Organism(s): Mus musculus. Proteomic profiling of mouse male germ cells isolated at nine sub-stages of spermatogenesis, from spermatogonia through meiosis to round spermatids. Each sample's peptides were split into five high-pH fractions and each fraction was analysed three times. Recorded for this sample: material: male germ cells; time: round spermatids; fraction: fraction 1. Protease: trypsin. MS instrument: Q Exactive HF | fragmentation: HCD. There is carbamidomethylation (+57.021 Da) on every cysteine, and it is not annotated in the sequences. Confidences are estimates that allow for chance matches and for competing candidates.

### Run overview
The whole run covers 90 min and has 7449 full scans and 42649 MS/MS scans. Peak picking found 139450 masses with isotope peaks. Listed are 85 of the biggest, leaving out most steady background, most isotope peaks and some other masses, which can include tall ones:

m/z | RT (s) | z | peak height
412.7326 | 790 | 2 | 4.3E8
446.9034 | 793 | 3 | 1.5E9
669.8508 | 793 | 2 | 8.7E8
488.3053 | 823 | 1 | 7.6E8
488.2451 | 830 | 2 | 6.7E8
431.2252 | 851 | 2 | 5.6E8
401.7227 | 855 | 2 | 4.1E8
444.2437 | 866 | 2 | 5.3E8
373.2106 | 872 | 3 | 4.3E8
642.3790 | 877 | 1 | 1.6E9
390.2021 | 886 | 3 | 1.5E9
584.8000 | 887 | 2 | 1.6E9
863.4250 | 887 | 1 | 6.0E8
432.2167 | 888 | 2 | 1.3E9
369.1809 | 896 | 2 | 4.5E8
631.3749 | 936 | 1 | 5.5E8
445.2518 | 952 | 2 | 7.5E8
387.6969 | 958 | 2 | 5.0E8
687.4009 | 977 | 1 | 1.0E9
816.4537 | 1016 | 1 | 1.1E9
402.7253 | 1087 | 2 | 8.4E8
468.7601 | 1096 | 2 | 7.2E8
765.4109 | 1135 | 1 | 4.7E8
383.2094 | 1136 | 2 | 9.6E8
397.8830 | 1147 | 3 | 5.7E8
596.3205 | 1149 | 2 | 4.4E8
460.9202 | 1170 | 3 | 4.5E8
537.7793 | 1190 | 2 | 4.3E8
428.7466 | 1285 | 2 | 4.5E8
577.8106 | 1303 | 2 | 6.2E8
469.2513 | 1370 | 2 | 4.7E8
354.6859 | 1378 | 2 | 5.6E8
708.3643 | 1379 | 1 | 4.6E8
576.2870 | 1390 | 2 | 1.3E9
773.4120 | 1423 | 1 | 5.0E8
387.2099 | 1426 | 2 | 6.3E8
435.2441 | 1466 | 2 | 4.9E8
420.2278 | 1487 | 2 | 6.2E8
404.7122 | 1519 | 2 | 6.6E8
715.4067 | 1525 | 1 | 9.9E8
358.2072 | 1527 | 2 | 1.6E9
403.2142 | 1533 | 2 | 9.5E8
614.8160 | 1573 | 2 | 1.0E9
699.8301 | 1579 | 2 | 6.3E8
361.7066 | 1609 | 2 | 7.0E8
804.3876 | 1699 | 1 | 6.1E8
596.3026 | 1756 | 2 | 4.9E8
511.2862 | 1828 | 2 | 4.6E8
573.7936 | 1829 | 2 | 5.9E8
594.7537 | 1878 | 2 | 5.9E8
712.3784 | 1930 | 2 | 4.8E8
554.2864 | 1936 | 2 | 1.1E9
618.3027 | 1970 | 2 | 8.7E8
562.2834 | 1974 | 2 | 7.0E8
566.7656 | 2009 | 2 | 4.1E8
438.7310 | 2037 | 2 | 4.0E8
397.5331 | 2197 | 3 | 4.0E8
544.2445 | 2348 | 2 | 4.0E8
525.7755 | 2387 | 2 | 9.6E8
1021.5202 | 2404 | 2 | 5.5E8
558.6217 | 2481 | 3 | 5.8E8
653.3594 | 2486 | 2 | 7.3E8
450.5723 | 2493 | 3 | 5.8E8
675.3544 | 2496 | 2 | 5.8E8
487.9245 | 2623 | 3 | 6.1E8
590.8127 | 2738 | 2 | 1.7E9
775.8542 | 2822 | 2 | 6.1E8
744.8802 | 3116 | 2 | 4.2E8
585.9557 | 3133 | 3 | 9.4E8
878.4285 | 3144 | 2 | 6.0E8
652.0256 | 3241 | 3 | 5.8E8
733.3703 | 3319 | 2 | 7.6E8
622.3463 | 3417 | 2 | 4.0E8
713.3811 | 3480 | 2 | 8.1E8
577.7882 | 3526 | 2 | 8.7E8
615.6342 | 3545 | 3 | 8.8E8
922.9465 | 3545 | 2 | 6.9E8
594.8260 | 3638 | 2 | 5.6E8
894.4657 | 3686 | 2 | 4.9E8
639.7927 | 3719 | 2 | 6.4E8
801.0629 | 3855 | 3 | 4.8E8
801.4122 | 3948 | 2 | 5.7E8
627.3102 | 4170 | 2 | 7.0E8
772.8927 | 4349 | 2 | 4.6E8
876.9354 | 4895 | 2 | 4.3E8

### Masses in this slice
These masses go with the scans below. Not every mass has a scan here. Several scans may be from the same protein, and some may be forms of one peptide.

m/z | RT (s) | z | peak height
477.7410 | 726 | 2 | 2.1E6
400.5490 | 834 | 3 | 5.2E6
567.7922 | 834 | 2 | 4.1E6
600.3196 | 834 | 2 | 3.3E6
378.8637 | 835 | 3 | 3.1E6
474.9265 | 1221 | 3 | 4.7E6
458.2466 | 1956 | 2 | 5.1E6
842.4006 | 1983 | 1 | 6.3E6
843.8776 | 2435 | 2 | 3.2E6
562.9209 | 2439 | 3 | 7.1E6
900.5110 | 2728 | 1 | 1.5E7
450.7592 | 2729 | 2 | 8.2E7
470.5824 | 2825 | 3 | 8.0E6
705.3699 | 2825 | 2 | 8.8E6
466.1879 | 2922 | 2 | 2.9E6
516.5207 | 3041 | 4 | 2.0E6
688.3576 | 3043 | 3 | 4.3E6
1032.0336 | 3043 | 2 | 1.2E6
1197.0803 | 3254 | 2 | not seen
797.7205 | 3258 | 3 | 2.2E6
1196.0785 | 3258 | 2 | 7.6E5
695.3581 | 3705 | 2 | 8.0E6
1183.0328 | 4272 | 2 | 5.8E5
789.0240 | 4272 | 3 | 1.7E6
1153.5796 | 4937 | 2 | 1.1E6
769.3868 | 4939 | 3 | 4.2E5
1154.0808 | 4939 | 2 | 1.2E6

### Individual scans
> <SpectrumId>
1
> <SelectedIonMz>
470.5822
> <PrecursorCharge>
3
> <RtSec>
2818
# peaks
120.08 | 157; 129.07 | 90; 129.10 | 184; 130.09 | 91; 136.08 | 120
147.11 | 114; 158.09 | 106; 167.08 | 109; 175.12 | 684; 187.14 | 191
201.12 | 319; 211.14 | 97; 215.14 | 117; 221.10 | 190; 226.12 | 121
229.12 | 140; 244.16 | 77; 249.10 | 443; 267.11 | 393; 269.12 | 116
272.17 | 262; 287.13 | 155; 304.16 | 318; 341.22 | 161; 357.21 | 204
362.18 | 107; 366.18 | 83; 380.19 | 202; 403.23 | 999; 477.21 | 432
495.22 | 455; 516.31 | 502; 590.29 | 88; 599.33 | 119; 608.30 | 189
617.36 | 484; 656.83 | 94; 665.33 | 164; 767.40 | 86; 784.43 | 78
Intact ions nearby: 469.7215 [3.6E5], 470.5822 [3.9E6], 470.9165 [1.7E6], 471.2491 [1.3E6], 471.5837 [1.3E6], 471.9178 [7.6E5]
Possible peptides:
1. EHLDIGQTLVER, probability 99%
Fragment assignments: [(158.09, "y1-NH3+"), (175.12, "y1+"), (187.14, "TL-CO internal"), (201.12, "LD-CO internal"), (215.14, "TL internal"), (229.12, "LD internal"), (249.10, "b2-H2O+"), (267.11, "b2+"), (287.13, "y2-NH3+"), (304.16, "y2+"), (362.18, "b3-H2O+"), (366.18, "HLD internal"), (380.19, "b3+"), (403.23, "y3+"), (477.21, "b4-H2O+"), (495.22, "b4+"), (516.31, "y4+"), (590.29, "b5-H2O+"), (608.30, "b5+"), (617.36, "y5+"), (665.33, "b6+"), (784.43, "y7-H2O+")]

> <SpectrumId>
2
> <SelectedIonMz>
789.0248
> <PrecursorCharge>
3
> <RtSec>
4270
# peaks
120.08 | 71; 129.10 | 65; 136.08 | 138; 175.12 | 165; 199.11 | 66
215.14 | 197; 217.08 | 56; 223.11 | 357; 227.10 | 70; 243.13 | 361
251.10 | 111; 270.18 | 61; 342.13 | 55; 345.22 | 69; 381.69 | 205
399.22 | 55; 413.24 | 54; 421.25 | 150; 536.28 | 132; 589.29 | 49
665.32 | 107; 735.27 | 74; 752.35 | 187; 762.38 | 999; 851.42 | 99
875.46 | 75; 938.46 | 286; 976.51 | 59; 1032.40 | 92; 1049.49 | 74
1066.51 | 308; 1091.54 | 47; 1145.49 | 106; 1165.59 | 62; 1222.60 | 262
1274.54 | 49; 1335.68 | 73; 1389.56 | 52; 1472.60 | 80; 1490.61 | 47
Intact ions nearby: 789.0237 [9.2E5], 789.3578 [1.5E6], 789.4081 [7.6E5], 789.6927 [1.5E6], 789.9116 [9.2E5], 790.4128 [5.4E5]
Possible peptides:
1. SYMESHPEALEDTLPEDFVR, probability 99%
Fragment assignments: [(120.08, "F immonium"), (136.08, "Y immonium"), (175.12, "y1+"), (199.11, "PE-CO internal"), (215.14, "TL internal"), (217.08, "ES internal"), (223.11, "a2+"), (227.10, "PE internal"), (243.13, "LE internal"), (251.10, "b2+"), (342.13, "PED internal"), (381.69, "y6++"), (421.25, "y3+"), (536.28, "y4+"), (665.32, "y5+"), (735.27, "b6+"), (762.38, "y6+"), (875.46, "y7+"), (976.51, "y8+"), (1032.40, "b9+"), (1091.54, "y9+"), (1145.49, "b10+"), (1274.54, "b11+"), (1389.56, "b12+"), (1472.60, "b13-H2O+"), (1490.61, "b13+")]

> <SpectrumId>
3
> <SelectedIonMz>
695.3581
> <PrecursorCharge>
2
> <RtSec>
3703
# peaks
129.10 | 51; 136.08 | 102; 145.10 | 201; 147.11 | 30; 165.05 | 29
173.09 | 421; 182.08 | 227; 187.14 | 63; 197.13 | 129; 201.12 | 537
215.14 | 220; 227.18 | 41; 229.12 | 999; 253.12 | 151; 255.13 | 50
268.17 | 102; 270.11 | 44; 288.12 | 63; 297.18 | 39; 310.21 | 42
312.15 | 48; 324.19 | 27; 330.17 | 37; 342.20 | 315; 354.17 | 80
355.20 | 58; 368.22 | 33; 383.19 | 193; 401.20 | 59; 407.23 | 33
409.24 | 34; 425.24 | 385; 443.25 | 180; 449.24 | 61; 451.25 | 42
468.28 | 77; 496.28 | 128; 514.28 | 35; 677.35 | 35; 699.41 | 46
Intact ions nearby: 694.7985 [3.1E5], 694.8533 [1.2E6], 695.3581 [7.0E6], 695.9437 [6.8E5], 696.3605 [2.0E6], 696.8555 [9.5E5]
Possible peptides: unassigned

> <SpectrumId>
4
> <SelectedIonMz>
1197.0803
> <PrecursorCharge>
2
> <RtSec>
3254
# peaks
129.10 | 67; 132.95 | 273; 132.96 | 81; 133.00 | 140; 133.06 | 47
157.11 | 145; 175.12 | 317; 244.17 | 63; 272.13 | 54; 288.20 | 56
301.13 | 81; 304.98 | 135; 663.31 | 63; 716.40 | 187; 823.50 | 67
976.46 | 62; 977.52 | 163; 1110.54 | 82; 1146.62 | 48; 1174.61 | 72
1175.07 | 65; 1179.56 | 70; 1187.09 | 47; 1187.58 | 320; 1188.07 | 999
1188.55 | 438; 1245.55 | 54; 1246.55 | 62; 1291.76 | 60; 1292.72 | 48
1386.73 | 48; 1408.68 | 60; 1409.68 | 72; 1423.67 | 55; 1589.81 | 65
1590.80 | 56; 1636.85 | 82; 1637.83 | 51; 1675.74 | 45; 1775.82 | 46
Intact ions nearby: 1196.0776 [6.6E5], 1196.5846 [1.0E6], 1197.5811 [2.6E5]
Possible peptides:
1. RQQMEEQSVELSTEVQSLNR picked at isotope +2, probability 60%
Fragment assignments: [(157.11, "y1-H2O+"), (175.12, "y1+"), (272.13, "y2-NH3+"), (716.40, "y6+"), (1146.62, "y10+"), (1245.55, "b10+"), (1589.81, "y14+")]

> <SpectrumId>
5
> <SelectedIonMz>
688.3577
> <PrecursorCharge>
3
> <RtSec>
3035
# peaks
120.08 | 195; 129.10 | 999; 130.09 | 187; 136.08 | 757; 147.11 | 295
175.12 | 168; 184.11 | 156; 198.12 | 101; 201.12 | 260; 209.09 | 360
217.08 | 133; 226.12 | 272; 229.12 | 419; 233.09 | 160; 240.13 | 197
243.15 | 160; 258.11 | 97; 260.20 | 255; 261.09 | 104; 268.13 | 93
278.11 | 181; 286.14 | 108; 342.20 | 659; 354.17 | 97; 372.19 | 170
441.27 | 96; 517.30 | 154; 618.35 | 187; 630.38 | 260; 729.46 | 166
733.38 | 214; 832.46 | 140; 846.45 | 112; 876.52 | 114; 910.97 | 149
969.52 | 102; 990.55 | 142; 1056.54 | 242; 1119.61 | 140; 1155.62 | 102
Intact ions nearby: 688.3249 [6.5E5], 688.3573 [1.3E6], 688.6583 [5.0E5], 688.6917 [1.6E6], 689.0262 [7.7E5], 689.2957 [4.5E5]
Possible peptides:
1. NKESEVEKENFVIQELK, probability 99%
Fragment assignments: [(120.08, "F immonium"), (129.10, "y1-H2O+"), (130.09, "y1-NH3+"), (147.11, "y1+"), (226.12, "b2-NH3+"), (243.15, "b2+"), (260.20, "y2+"), (354.17, "b3-H2O+"), (372.19, "b3+"), (517.30, "y4+"), (630.38, "y5+"), (729.46, "y6+"), (846.45, "y14++"), (876.52, "y7+"), (910.97, "y15++"), (990.55, "y8+"), (1119.61, "y9+")]

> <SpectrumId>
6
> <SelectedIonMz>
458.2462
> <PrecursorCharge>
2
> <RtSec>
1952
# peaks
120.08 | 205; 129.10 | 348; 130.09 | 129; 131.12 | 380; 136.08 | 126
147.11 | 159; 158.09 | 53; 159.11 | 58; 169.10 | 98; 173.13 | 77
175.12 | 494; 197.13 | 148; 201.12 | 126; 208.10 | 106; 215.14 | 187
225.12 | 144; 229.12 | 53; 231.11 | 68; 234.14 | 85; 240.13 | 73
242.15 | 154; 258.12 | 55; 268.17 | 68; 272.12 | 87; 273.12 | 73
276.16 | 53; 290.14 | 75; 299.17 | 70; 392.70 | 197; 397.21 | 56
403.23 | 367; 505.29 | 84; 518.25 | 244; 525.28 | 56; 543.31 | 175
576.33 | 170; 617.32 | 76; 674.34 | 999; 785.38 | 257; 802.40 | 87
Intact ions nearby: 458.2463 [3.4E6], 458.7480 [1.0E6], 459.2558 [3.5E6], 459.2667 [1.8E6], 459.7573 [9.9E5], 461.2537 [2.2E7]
Possible peptides:
1. LQGVDLDR, probability 99%
Fragment assignments: [(158.09, "y1-NH3+"), (175.12, "y1+"), (201.12, "DL-CO internal"), (225.12, "b2-NH3+"), (229.12, "DL internal"), (242.15, "b2+"), (272.12, "GVD internal"), (273.12, "y2-NH3+"), (290.14, "y2+"), (299.17, "b3+"), (392.70, "y7-H2O++"), (403.23, "y3+"), (518.25, "y4+"), (617.32, "y5+"), (674.34, "y6+"), (785.38, "y7-NH3+"), (802.40, "y7+")]

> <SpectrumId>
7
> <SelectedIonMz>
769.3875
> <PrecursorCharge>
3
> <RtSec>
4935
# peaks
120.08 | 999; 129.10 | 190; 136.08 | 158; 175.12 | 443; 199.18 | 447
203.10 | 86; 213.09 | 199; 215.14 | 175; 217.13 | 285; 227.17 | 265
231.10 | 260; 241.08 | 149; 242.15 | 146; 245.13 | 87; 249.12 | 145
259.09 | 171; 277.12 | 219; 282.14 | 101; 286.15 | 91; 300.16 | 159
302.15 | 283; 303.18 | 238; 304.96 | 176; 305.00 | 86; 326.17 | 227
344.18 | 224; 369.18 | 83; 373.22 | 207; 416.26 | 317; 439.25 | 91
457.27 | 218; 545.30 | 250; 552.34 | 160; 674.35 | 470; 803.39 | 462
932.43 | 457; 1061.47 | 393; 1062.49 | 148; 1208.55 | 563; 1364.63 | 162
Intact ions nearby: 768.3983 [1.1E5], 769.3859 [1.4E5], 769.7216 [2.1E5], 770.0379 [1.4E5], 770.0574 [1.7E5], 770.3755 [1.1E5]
Possible peptides:
1. LIETLQPFGVFEEEEELQR, probability 99%
Fragment assignments: [(120.08, "F immonium"), (175.12, "y1+"), (199.18, "a2+"), (203.10, "ET-CO internal"), (213.09, "ET-H2O internal"), (215.14, "TL internal"), (217.13, "PF-CO internal"), (227.17, "b2+"), (231.10, "ET internal"), (241.08, "EE-H2O internal"), (242.15, "LQ internal"), (245.13, "PF internal"), (249.12, "FE-CO internal"), (259.09, "EE internal"), (277.12, "FE internal"), (286.15, "y2-NH3+"), (302.15, "PFG internal"), (303.18, "y2+"), (326.17, "IET-H2O internal"), (344.18, "IET internal"), (416.26, "y3+"), (439.25, "b4-H2O+"), (457.27, "b4+"), (545.30, "y4+"), (552.34, "b5-H2O+"), (674.35, "y5+"), (803.39, "y6+"), (932.43, "y7+"), (1061.47, "y8+"), (1208.55, "y9+"), (1364.63, "y11+")]

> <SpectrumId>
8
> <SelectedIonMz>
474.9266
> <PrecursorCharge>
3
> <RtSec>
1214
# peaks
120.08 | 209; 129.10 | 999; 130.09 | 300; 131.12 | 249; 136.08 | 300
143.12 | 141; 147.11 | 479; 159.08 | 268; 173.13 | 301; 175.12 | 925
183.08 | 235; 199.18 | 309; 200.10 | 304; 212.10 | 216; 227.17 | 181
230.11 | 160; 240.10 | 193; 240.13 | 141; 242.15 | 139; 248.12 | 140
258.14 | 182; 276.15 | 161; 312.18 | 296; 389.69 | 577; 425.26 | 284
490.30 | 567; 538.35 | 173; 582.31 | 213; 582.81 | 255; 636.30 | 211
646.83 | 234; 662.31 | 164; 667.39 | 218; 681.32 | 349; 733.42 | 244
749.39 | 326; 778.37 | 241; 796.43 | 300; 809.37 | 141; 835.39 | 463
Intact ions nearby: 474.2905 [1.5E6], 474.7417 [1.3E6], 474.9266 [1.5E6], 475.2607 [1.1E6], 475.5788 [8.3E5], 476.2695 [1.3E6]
Possible peptides:
1. LQQEKEELIHR, probability 99%
Fragment assignments: [(175.12, "y1+"), (242.15, "b2+"), (312.18, "y2+"), (425.26, "y3+"), (538.35, "y4+"), (582.31, "y9-H2O++"), (582.81, "y9-NH3++"), (646.83, "y10-NH3++"), (667.39, "y5+"), (796.43, "y6+")]

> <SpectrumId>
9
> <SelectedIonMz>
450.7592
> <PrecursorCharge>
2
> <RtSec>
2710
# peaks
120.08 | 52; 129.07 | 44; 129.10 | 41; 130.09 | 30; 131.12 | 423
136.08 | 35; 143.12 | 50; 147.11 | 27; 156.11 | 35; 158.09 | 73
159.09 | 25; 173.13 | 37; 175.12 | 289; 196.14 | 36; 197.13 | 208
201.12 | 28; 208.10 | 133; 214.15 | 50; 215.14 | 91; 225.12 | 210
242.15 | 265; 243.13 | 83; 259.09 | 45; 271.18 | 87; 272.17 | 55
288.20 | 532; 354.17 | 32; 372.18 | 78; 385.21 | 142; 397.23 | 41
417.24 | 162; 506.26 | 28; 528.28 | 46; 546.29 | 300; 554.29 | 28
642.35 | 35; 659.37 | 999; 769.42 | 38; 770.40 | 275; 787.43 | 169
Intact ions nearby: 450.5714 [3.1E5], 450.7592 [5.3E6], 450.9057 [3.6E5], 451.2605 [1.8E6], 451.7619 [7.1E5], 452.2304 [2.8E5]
Possible peptides:
1. LQLEELR, probability 99%
Fragment assignments: [(158.09, "y1-NH3+"), (175.12, "y1+"), (214.15, "a2+"), (215.14, "LE-CO internal"), (225.12, "b2-NH3+"), (242.15, "b2+"), (243.13, "LE internal"), (259.09, "EE internal"), (271.18, "y2-NH3+"), (288.20, "y2+"), (354.17, "LEE-H2O internal"), (372.18, "LEE internal"), (385.21, "y6-H2O++"), (417.24, "y3+"), (528.28, "y4-H2O+"), (546.29, "y4+"), (642.35, "y5-NH3+"), (659.37, "y5+"), (769.42, "y6-H2O+"), (770.40, "y6-NH3+"), (787.43, "y6+")]

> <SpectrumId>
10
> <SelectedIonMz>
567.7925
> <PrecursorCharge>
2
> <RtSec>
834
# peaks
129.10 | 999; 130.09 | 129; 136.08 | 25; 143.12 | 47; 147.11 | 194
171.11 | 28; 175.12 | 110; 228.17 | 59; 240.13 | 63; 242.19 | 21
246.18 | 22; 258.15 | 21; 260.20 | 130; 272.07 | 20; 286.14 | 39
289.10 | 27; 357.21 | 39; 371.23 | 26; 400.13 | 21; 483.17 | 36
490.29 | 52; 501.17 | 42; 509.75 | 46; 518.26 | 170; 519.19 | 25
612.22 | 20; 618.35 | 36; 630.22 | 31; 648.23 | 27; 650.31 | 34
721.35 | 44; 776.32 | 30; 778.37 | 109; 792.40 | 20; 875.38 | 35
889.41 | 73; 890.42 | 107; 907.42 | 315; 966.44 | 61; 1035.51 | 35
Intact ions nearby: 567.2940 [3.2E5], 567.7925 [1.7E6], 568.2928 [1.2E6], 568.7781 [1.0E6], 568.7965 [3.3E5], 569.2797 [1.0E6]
Possible peptides:
1. VKECQTELK, probability 99%
Fragment assignments: [(129.10, "y1-H2O+"), (130.09, "y1-NH3+"), (147.11, "y1+"), (228.17, "b2+"), (240.13, "KE-H2O internal"), (242.19, "y2-H2O+"), (258.15, "KE internal"), (260.20, "y2+"), (289.10, "CQ internal"), (357.21, "b3+"), (371.23, "y3-H2O+"), (490.29, "y4+"), (509.75, "y8-NH3++"), (518.26, "y8++"), (519.19, "ECQT internal"), (618.35, "y5+"), (778.37, "y6+"), (875.38, "b7+"), (889.41, "y7-H2O+"), (907.42, "y7+"), (1035.51, "y8+")]

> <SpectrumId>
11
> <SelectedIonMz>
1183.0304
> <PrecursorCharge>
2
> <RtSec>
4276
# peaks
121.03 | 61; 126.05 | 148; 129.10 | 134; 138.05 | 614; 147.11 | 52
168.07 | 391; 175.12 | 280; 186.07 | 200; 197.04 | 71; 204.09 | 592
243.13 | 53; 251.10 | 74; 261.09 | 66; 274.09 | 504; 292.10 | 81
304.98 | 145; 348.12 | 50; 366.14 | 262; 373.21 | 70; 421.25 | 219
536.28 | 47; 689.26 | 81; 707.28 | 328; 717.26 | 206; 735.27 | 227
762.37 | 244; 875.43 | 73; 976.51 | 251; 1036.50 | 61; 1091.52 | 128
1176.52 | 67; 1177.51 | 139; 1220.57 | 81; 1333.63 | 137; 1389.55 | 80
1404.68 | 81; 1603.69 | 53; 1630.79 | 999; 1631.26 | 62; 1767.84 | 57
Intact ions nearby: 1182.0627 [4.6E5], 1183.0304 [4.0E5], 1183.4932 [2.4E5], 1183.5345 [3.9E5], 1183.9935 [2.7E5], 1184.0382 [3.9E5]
Same neutral mass as scan 2, in a different charge state and at about the same time. The peaks in common include scan 2's b6+, b12+, y1+, y3+, y4+, y6+, y8+ and y9+.
Possible peptides:
1. SYMESHPEALEDTLPEDFVR, probability 99%
Fragment assignments: [(175.12, "y1+"), (243.13, "LE internal"), (251.10, "b2+"), (261.09, "ME internal"), (348.12, "MES internal"), (421.25, "y3+"), (536.28, "y4+"), (717.26, "b6-H2O+"), (735.27, "b6+"), (762.37, "y6+"), (875.43, "y15-H2O++"), (976.51, "y8+"), (1091.52, "y9+"), (1220.57, "y10+"), (1333.63, "y11+"), (1389.55, "b12+"), (1404.68, "y12+"), (1603.69, "b14+"), (1630.79, "y14+"), (1767.84, "y15+")]

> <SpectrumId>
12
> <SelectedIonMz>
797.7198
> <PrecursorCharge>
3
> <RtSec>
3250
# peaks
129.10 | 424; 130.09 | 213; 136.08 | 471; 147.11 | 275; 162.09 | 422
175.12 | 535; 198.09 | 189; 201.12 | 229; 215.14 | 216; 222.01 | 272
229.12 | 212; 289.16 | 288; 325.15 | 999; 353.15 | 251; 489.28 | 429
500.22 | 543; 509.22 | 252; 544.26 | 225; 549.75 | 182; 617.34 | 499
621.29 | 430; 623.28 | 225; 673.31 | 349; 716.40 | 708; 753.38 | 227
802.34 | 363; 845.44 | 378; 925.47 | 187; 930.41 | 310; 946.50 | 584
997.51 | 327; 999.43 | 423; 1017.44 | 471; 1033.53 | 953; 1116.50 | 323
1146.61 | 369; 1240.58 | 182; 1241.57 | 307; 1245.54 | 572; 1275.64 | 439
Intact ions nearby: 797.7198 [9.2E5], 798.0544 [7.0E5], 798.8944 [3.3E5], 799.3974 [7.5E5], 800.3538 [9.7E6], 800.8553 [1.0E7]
Possible peptides:
1. RQQMEEQSVELSTEVQSLNR, probability 99%
Fragment assignments: [(175.12, "y1+"), (201.12, "LS internal"), (229.12, "VE internal"), (289.16, "y2+"), (489.28, "y4+"), (500.22, "b8-H2O++"), (509.22, "b8++"), (544.26, "b4+"), (549.75, "b9-H2O++"), (617.34, "y5+"), (623.28, "b10++"), (673.31, "b5+"), (716.40, "y6+"), (802.34, "b6+"), (845.44, "y7+"), (930.41, "b7+"), (946.50, "y8+"), (999.43, "b8-H2O+"), (1017.44, "b8+"), (1033.53, "y9+"), (1116.50, "b9+"), (1146.61, "y10+"), (1245.54, "b10+"), (1275.64, "y11+")]

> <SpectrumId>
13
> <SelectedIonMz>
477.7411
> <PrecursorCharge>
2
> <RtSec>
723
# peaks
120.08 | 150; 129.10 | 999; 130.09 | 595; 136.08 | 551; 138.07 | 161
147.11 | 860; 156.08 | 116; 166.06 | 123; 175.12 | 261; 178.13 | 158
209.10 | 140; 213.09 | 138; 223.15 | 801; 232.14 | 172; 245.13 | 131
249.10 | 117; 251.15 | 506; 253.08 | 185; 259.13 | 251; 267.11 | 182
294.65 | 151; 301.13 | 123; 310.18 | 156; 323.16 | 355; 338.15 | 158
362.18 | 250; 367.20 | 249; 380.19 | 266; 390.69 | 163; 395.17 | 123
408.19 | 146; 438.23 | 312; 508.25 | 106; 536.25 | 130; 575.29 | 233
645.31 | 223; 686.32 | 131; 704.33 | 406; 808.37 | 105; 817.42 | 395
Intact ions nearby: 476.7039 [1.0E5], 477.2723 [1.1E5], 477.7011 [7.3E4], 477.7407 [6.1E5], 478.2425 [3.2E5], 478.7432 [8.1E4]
Possible peptides:
1. HLEHAGYK, probability 99%
Fragment assignments: [(129.10, "y1-H2O+"), (130.09, "y1-NH3+"), (136.08, "Y immonium"), (147.11, "y1+"), (209.10, "HA internal"), (223.15, "a2+"), (249.10, "EH-H2O internal"), (251.15, "b2+"), (259.13, "b4++"), (267.11, "EH internal"), (294.65, "b5++"), (310.18, "y2+"), (323.16, "b6++"), (338.15, "EHA internal"), (362.18, "b3-H2O+"), (367.20, "y3+"), (380.19, "b3+"), (395.17, "EHAG internal"), (438.23, "y4+"), (575.29, "y5+"), (645.31, "b6+"), (686.32, "y6-H2O+"), (704.33, "y6+"), (808.37, "b7+"), (817.42, "y7+")]

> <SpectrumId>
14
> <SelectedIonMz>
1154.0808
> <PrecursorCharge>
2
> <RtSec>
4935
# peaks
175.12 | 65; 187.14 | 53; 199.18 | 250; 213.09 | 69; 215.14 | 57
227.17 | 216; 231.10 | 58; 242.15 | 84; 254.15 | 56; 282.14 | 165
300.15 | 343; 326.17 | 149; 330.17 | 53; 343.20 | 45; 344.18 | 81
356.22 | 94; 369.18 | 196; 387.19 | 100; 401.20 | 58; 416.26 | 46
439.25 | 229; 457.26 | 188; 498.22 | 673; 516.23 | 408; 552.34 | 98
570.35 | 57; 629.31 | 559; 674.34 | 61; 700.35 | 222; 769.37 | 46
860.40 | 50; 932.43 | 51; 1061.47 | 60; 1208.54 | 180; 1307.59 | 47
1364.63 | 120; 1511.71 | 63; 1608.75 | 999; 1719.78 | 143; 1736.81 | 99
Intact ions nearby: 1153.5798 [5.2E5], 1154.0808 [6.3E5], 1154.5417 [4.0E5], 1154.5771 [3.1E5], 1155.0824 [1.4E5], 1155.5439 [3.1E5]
Possible peptides:
1. LIETLQPFGVFEEEEELQR picked at isotope +1, probability 99%
Fragment assignments: [(175.12, "y1+"), (187.14, "TL-CO internal"), (199.18, "a2+"), (213.09, "ET-H2O internal"), (215.14, "TL internal"), (227.17, "b2+"), (231.10, "ET internal"), (242.15, "LQ internal"), (326.17, "IET-H2O internal"), (343.20, "TLQ internal"), (344.18, "IET internal"), (356.22, "b3+"), (416.26, "y3+"), (439.25, "b4-H2O+"), (457.26, "b4+"), (552.34, "b5-H2O+"), (570.35, "b5+"), (674.34, "y5+"), (860.40, "y14-NH3++"), (932.43, "y7+"), (1061.47, "y8+"), (1208.54, "y9+"), (1307.59, "y10+"), (1364.63, "y11+"), (1511.71, "y12+"), (1608.75, "y13+"), (1719.78, "y14-NH3+"), (1736.81, "y14+")]

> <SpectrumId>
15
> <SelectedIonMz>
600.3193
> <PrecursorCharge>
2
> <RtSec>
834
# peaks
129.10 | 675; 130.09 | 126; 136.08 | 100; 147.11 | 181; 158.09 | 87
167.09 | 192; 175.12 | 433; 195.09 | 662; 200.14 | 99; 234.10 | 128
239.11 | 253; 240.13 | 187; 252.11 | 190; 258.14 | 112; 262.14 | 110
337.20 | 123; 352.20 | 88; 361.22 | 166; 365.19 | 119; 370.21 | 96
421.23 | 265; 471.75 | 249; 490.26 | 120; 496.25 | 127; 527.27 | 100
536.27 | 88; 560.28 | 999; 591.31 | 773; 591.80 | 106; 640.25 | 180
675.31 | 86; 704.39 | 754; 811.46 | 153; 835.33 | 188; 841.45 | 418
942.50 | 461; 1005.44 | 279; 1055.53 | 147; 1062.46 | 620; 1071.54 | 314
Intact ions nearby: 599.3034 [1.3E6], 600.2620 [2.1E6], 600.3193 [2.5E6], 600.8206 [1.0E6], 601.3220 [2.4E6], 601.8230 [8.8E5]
Possible peptides:
1. KETHLTESVR, probability 99%
Fragment assignments: [(158.09, "y1-NH3+"), (175.12, "y1+"), (239.11, "TH internal"), (240.13, "b2-H2O+"), (258.14, "b2+"), (352.20, "THL internal"), (361.22, "y3+"), (421.23, "y7++"), (471.75, "y8++"), (490.26, "y4+"), (496.25, "b4+"), (527.27, "y9-H2O++"), (536.27, "y9++"), (591.31, "y5+"), (591.80, "precursor-NH3++"), (704.39, "y6+"), (841.45, "y7+"), (942.50, "y8+"), (1071.54, "y9+")]

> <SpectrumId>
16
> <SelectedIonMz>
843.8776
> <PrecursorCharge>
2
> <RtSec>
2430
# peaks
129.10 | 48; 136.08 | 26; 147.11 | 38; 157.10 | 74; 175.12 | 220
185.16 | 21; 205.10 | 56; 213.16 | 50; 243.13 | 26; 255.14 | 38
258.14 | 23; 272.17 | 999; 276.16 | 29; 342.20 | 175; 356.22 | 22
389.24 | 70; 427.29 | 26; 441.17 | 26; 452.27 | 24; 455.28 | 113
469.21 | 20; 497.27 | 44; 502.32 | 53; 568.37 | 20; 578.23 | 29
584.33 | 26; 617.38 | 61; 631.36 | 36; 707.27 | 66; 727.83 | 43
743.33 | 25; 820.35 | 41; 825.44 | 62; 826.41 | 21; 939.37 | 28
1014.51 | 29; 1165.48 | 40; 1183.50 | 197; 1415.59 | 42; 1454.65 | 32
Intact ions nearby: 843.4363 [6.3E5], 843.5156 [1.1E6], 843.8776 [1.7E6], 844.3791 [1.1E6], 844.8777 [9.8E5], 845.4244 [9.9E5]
Possible peptides:
1. TMPGGNDHEIFTDPR, probability 90%
Fragment assignments: [(175.12, "y1+"), (205.10, "a2+"), (243.13, "EI internal"), (255.14, "y2-NH3+"), (272.17, "y2+"), (441.17, "PGGND internal"), (578.23, "PGGNDH internal"), (727.83, "y13++"), (1014.51, "y8+"), (1415.59, "b13+")]

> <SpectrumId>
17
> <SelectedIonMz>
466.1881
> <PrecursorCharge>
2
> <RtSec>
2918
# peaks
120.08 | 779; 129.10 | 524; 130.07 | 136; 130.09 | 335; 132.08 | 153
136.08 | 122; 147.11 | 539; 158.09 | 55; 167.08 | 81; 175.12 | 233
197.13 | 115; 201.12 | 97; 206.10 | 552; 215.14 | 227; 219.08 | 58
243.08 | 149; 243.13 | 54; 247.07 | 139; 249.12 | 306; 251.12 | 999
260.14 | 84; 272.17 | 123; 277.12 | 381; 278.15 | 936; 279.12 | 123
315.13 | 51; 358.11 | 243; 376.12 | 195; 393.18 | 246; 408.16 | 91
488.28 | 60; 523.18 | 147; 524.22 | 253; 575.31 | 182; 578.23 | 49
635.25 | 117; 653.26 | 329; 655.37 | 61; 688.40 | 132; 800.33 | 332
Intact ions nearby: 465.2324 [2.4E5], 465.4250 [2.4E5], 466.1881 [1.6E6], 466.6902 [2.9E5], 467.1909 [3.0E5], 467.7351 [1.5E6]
Possible peptides:
1. MFEMDMK, probability 99%
Fragment assignments: [(120.08, "F immonium"), (129.10, "y1-H2O+"), (130.09, "y1-NH3+"), (147.11, "y1+"), (219.08, "MD-CO internal"), (247.07, "MD internal"), (249.12, "FE-CO internal"), (251.12, "a2+"), (260.14, "y2-H2O+"), (277.12, "FE internal"), (278.15, "y2+"), (279.12, "b2+"), (358.11, "EMD-H2O internal"), (376.12, "EMD internal"), (393.18, "y3+"), (408.16, "b3+"), (523.18, "FEMD internal"), (524.22, "y4+"), (635.25, "y5-H2O+"), (653.26, "y5+"), (800.33, "y6+")]

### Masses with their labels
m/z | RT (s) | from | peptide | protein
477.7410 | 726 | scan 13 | HLEHAGYK | Pmm2
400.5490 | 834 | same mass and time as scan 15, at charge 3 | KETHLTESVR | Papolb
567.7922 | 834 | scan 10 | VKECQTELK | Rad50
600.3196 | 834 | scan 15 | KETHLTESVR | Papolb
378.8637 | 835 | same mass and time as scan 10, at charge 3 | VKECQTELK | Rad50
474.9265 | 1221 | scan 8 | LQQEKEELIHR | Rad50
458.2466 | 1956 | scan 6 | LQGVDLDR | Rad50
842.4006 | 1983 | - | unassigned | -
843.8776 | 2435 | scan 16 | TMPGGNDHEIFTDPR | Pmm2
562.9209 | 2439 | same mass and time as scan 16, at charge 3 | TMPGGNDHEIFTDPR | Pmm2
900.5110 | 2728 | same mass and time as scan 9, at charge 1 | LQLEELR | Iqcd
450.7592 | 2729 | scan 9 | LQLEELR | Iqcd
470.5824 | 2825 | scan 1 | EHLDIGQTLVER | Iqcd
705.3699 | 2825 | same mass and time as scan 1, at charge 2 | EHLDIGQTLVER | Iqcd
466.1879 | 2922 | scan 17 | MFEMDMK | Papolb
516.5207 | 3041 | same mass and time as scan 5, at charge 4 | NKESEVEKENFVIQELK | Iqcd
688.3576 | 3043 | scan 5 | NKESEVEKENFVIQELK | Iqcd
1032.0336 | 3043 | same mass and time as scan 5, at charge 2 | NKESEVEKENFVIQELK | Iqcd
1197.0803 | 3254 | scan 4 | RQQMEEQSVELSTEVQSLNR picked at isotope +2 (uncertain) | Rad50, if the peptide is right
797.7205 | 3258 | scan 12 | RQQMEEQSVELSTEVQSLNR | Rad50
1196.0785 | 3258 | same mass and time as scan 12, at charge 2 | RQQMEEQSVELSTEVQSLNR | Rad50
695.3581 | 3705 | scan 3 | unassigned | -
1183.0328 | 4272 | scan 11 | SYMESHPEALEDTLPEDFVR | Iqcd
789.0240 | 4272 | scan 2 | SYMESHPEALEDTLPEDFVR | Iqcd
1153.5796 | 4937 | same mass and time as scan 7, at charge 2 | LIETLQPFGVFEEEEELQR | Papolb
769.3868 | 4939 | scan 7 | LIETLQPFGVFEEEEELQR | Papolb
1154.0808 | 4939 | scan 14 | LIETLQPFGVFEEEEELQR picked at isotope +1 | Papolb

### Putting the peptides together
- Scans 1, 2, 5, 9 and 11: 4 peptides of Dynein regulatory complex protein 10 (Iqcd, Q9D3V1). These scans cover residues 68-87, 91-102, 236-252 and 357-363 of its 458 residues.
- Scans 6, 8, 10 and 12: 4 peptides of DNA repair protein RAD50 (Rad50, P70388). These scans cover residues 203-211, 816-823, 884-903 and 922-932 of its 1312 residues. Scan 4 may belong here too.
- Scans 7, 14, 15 and 17: 3 peptides of Poly(A) polymerase beta (Papolb, Q9WVP6). These scans cover residues 43-61, 477-483 and 506-515 of its 642 residues.
- Scans 13 and 16: 2 peptides of Phosphomannomutase 2 (Pmm2, Q9Z2M7). These scans cover residues 191-198 and 207-221 of its 242 residues.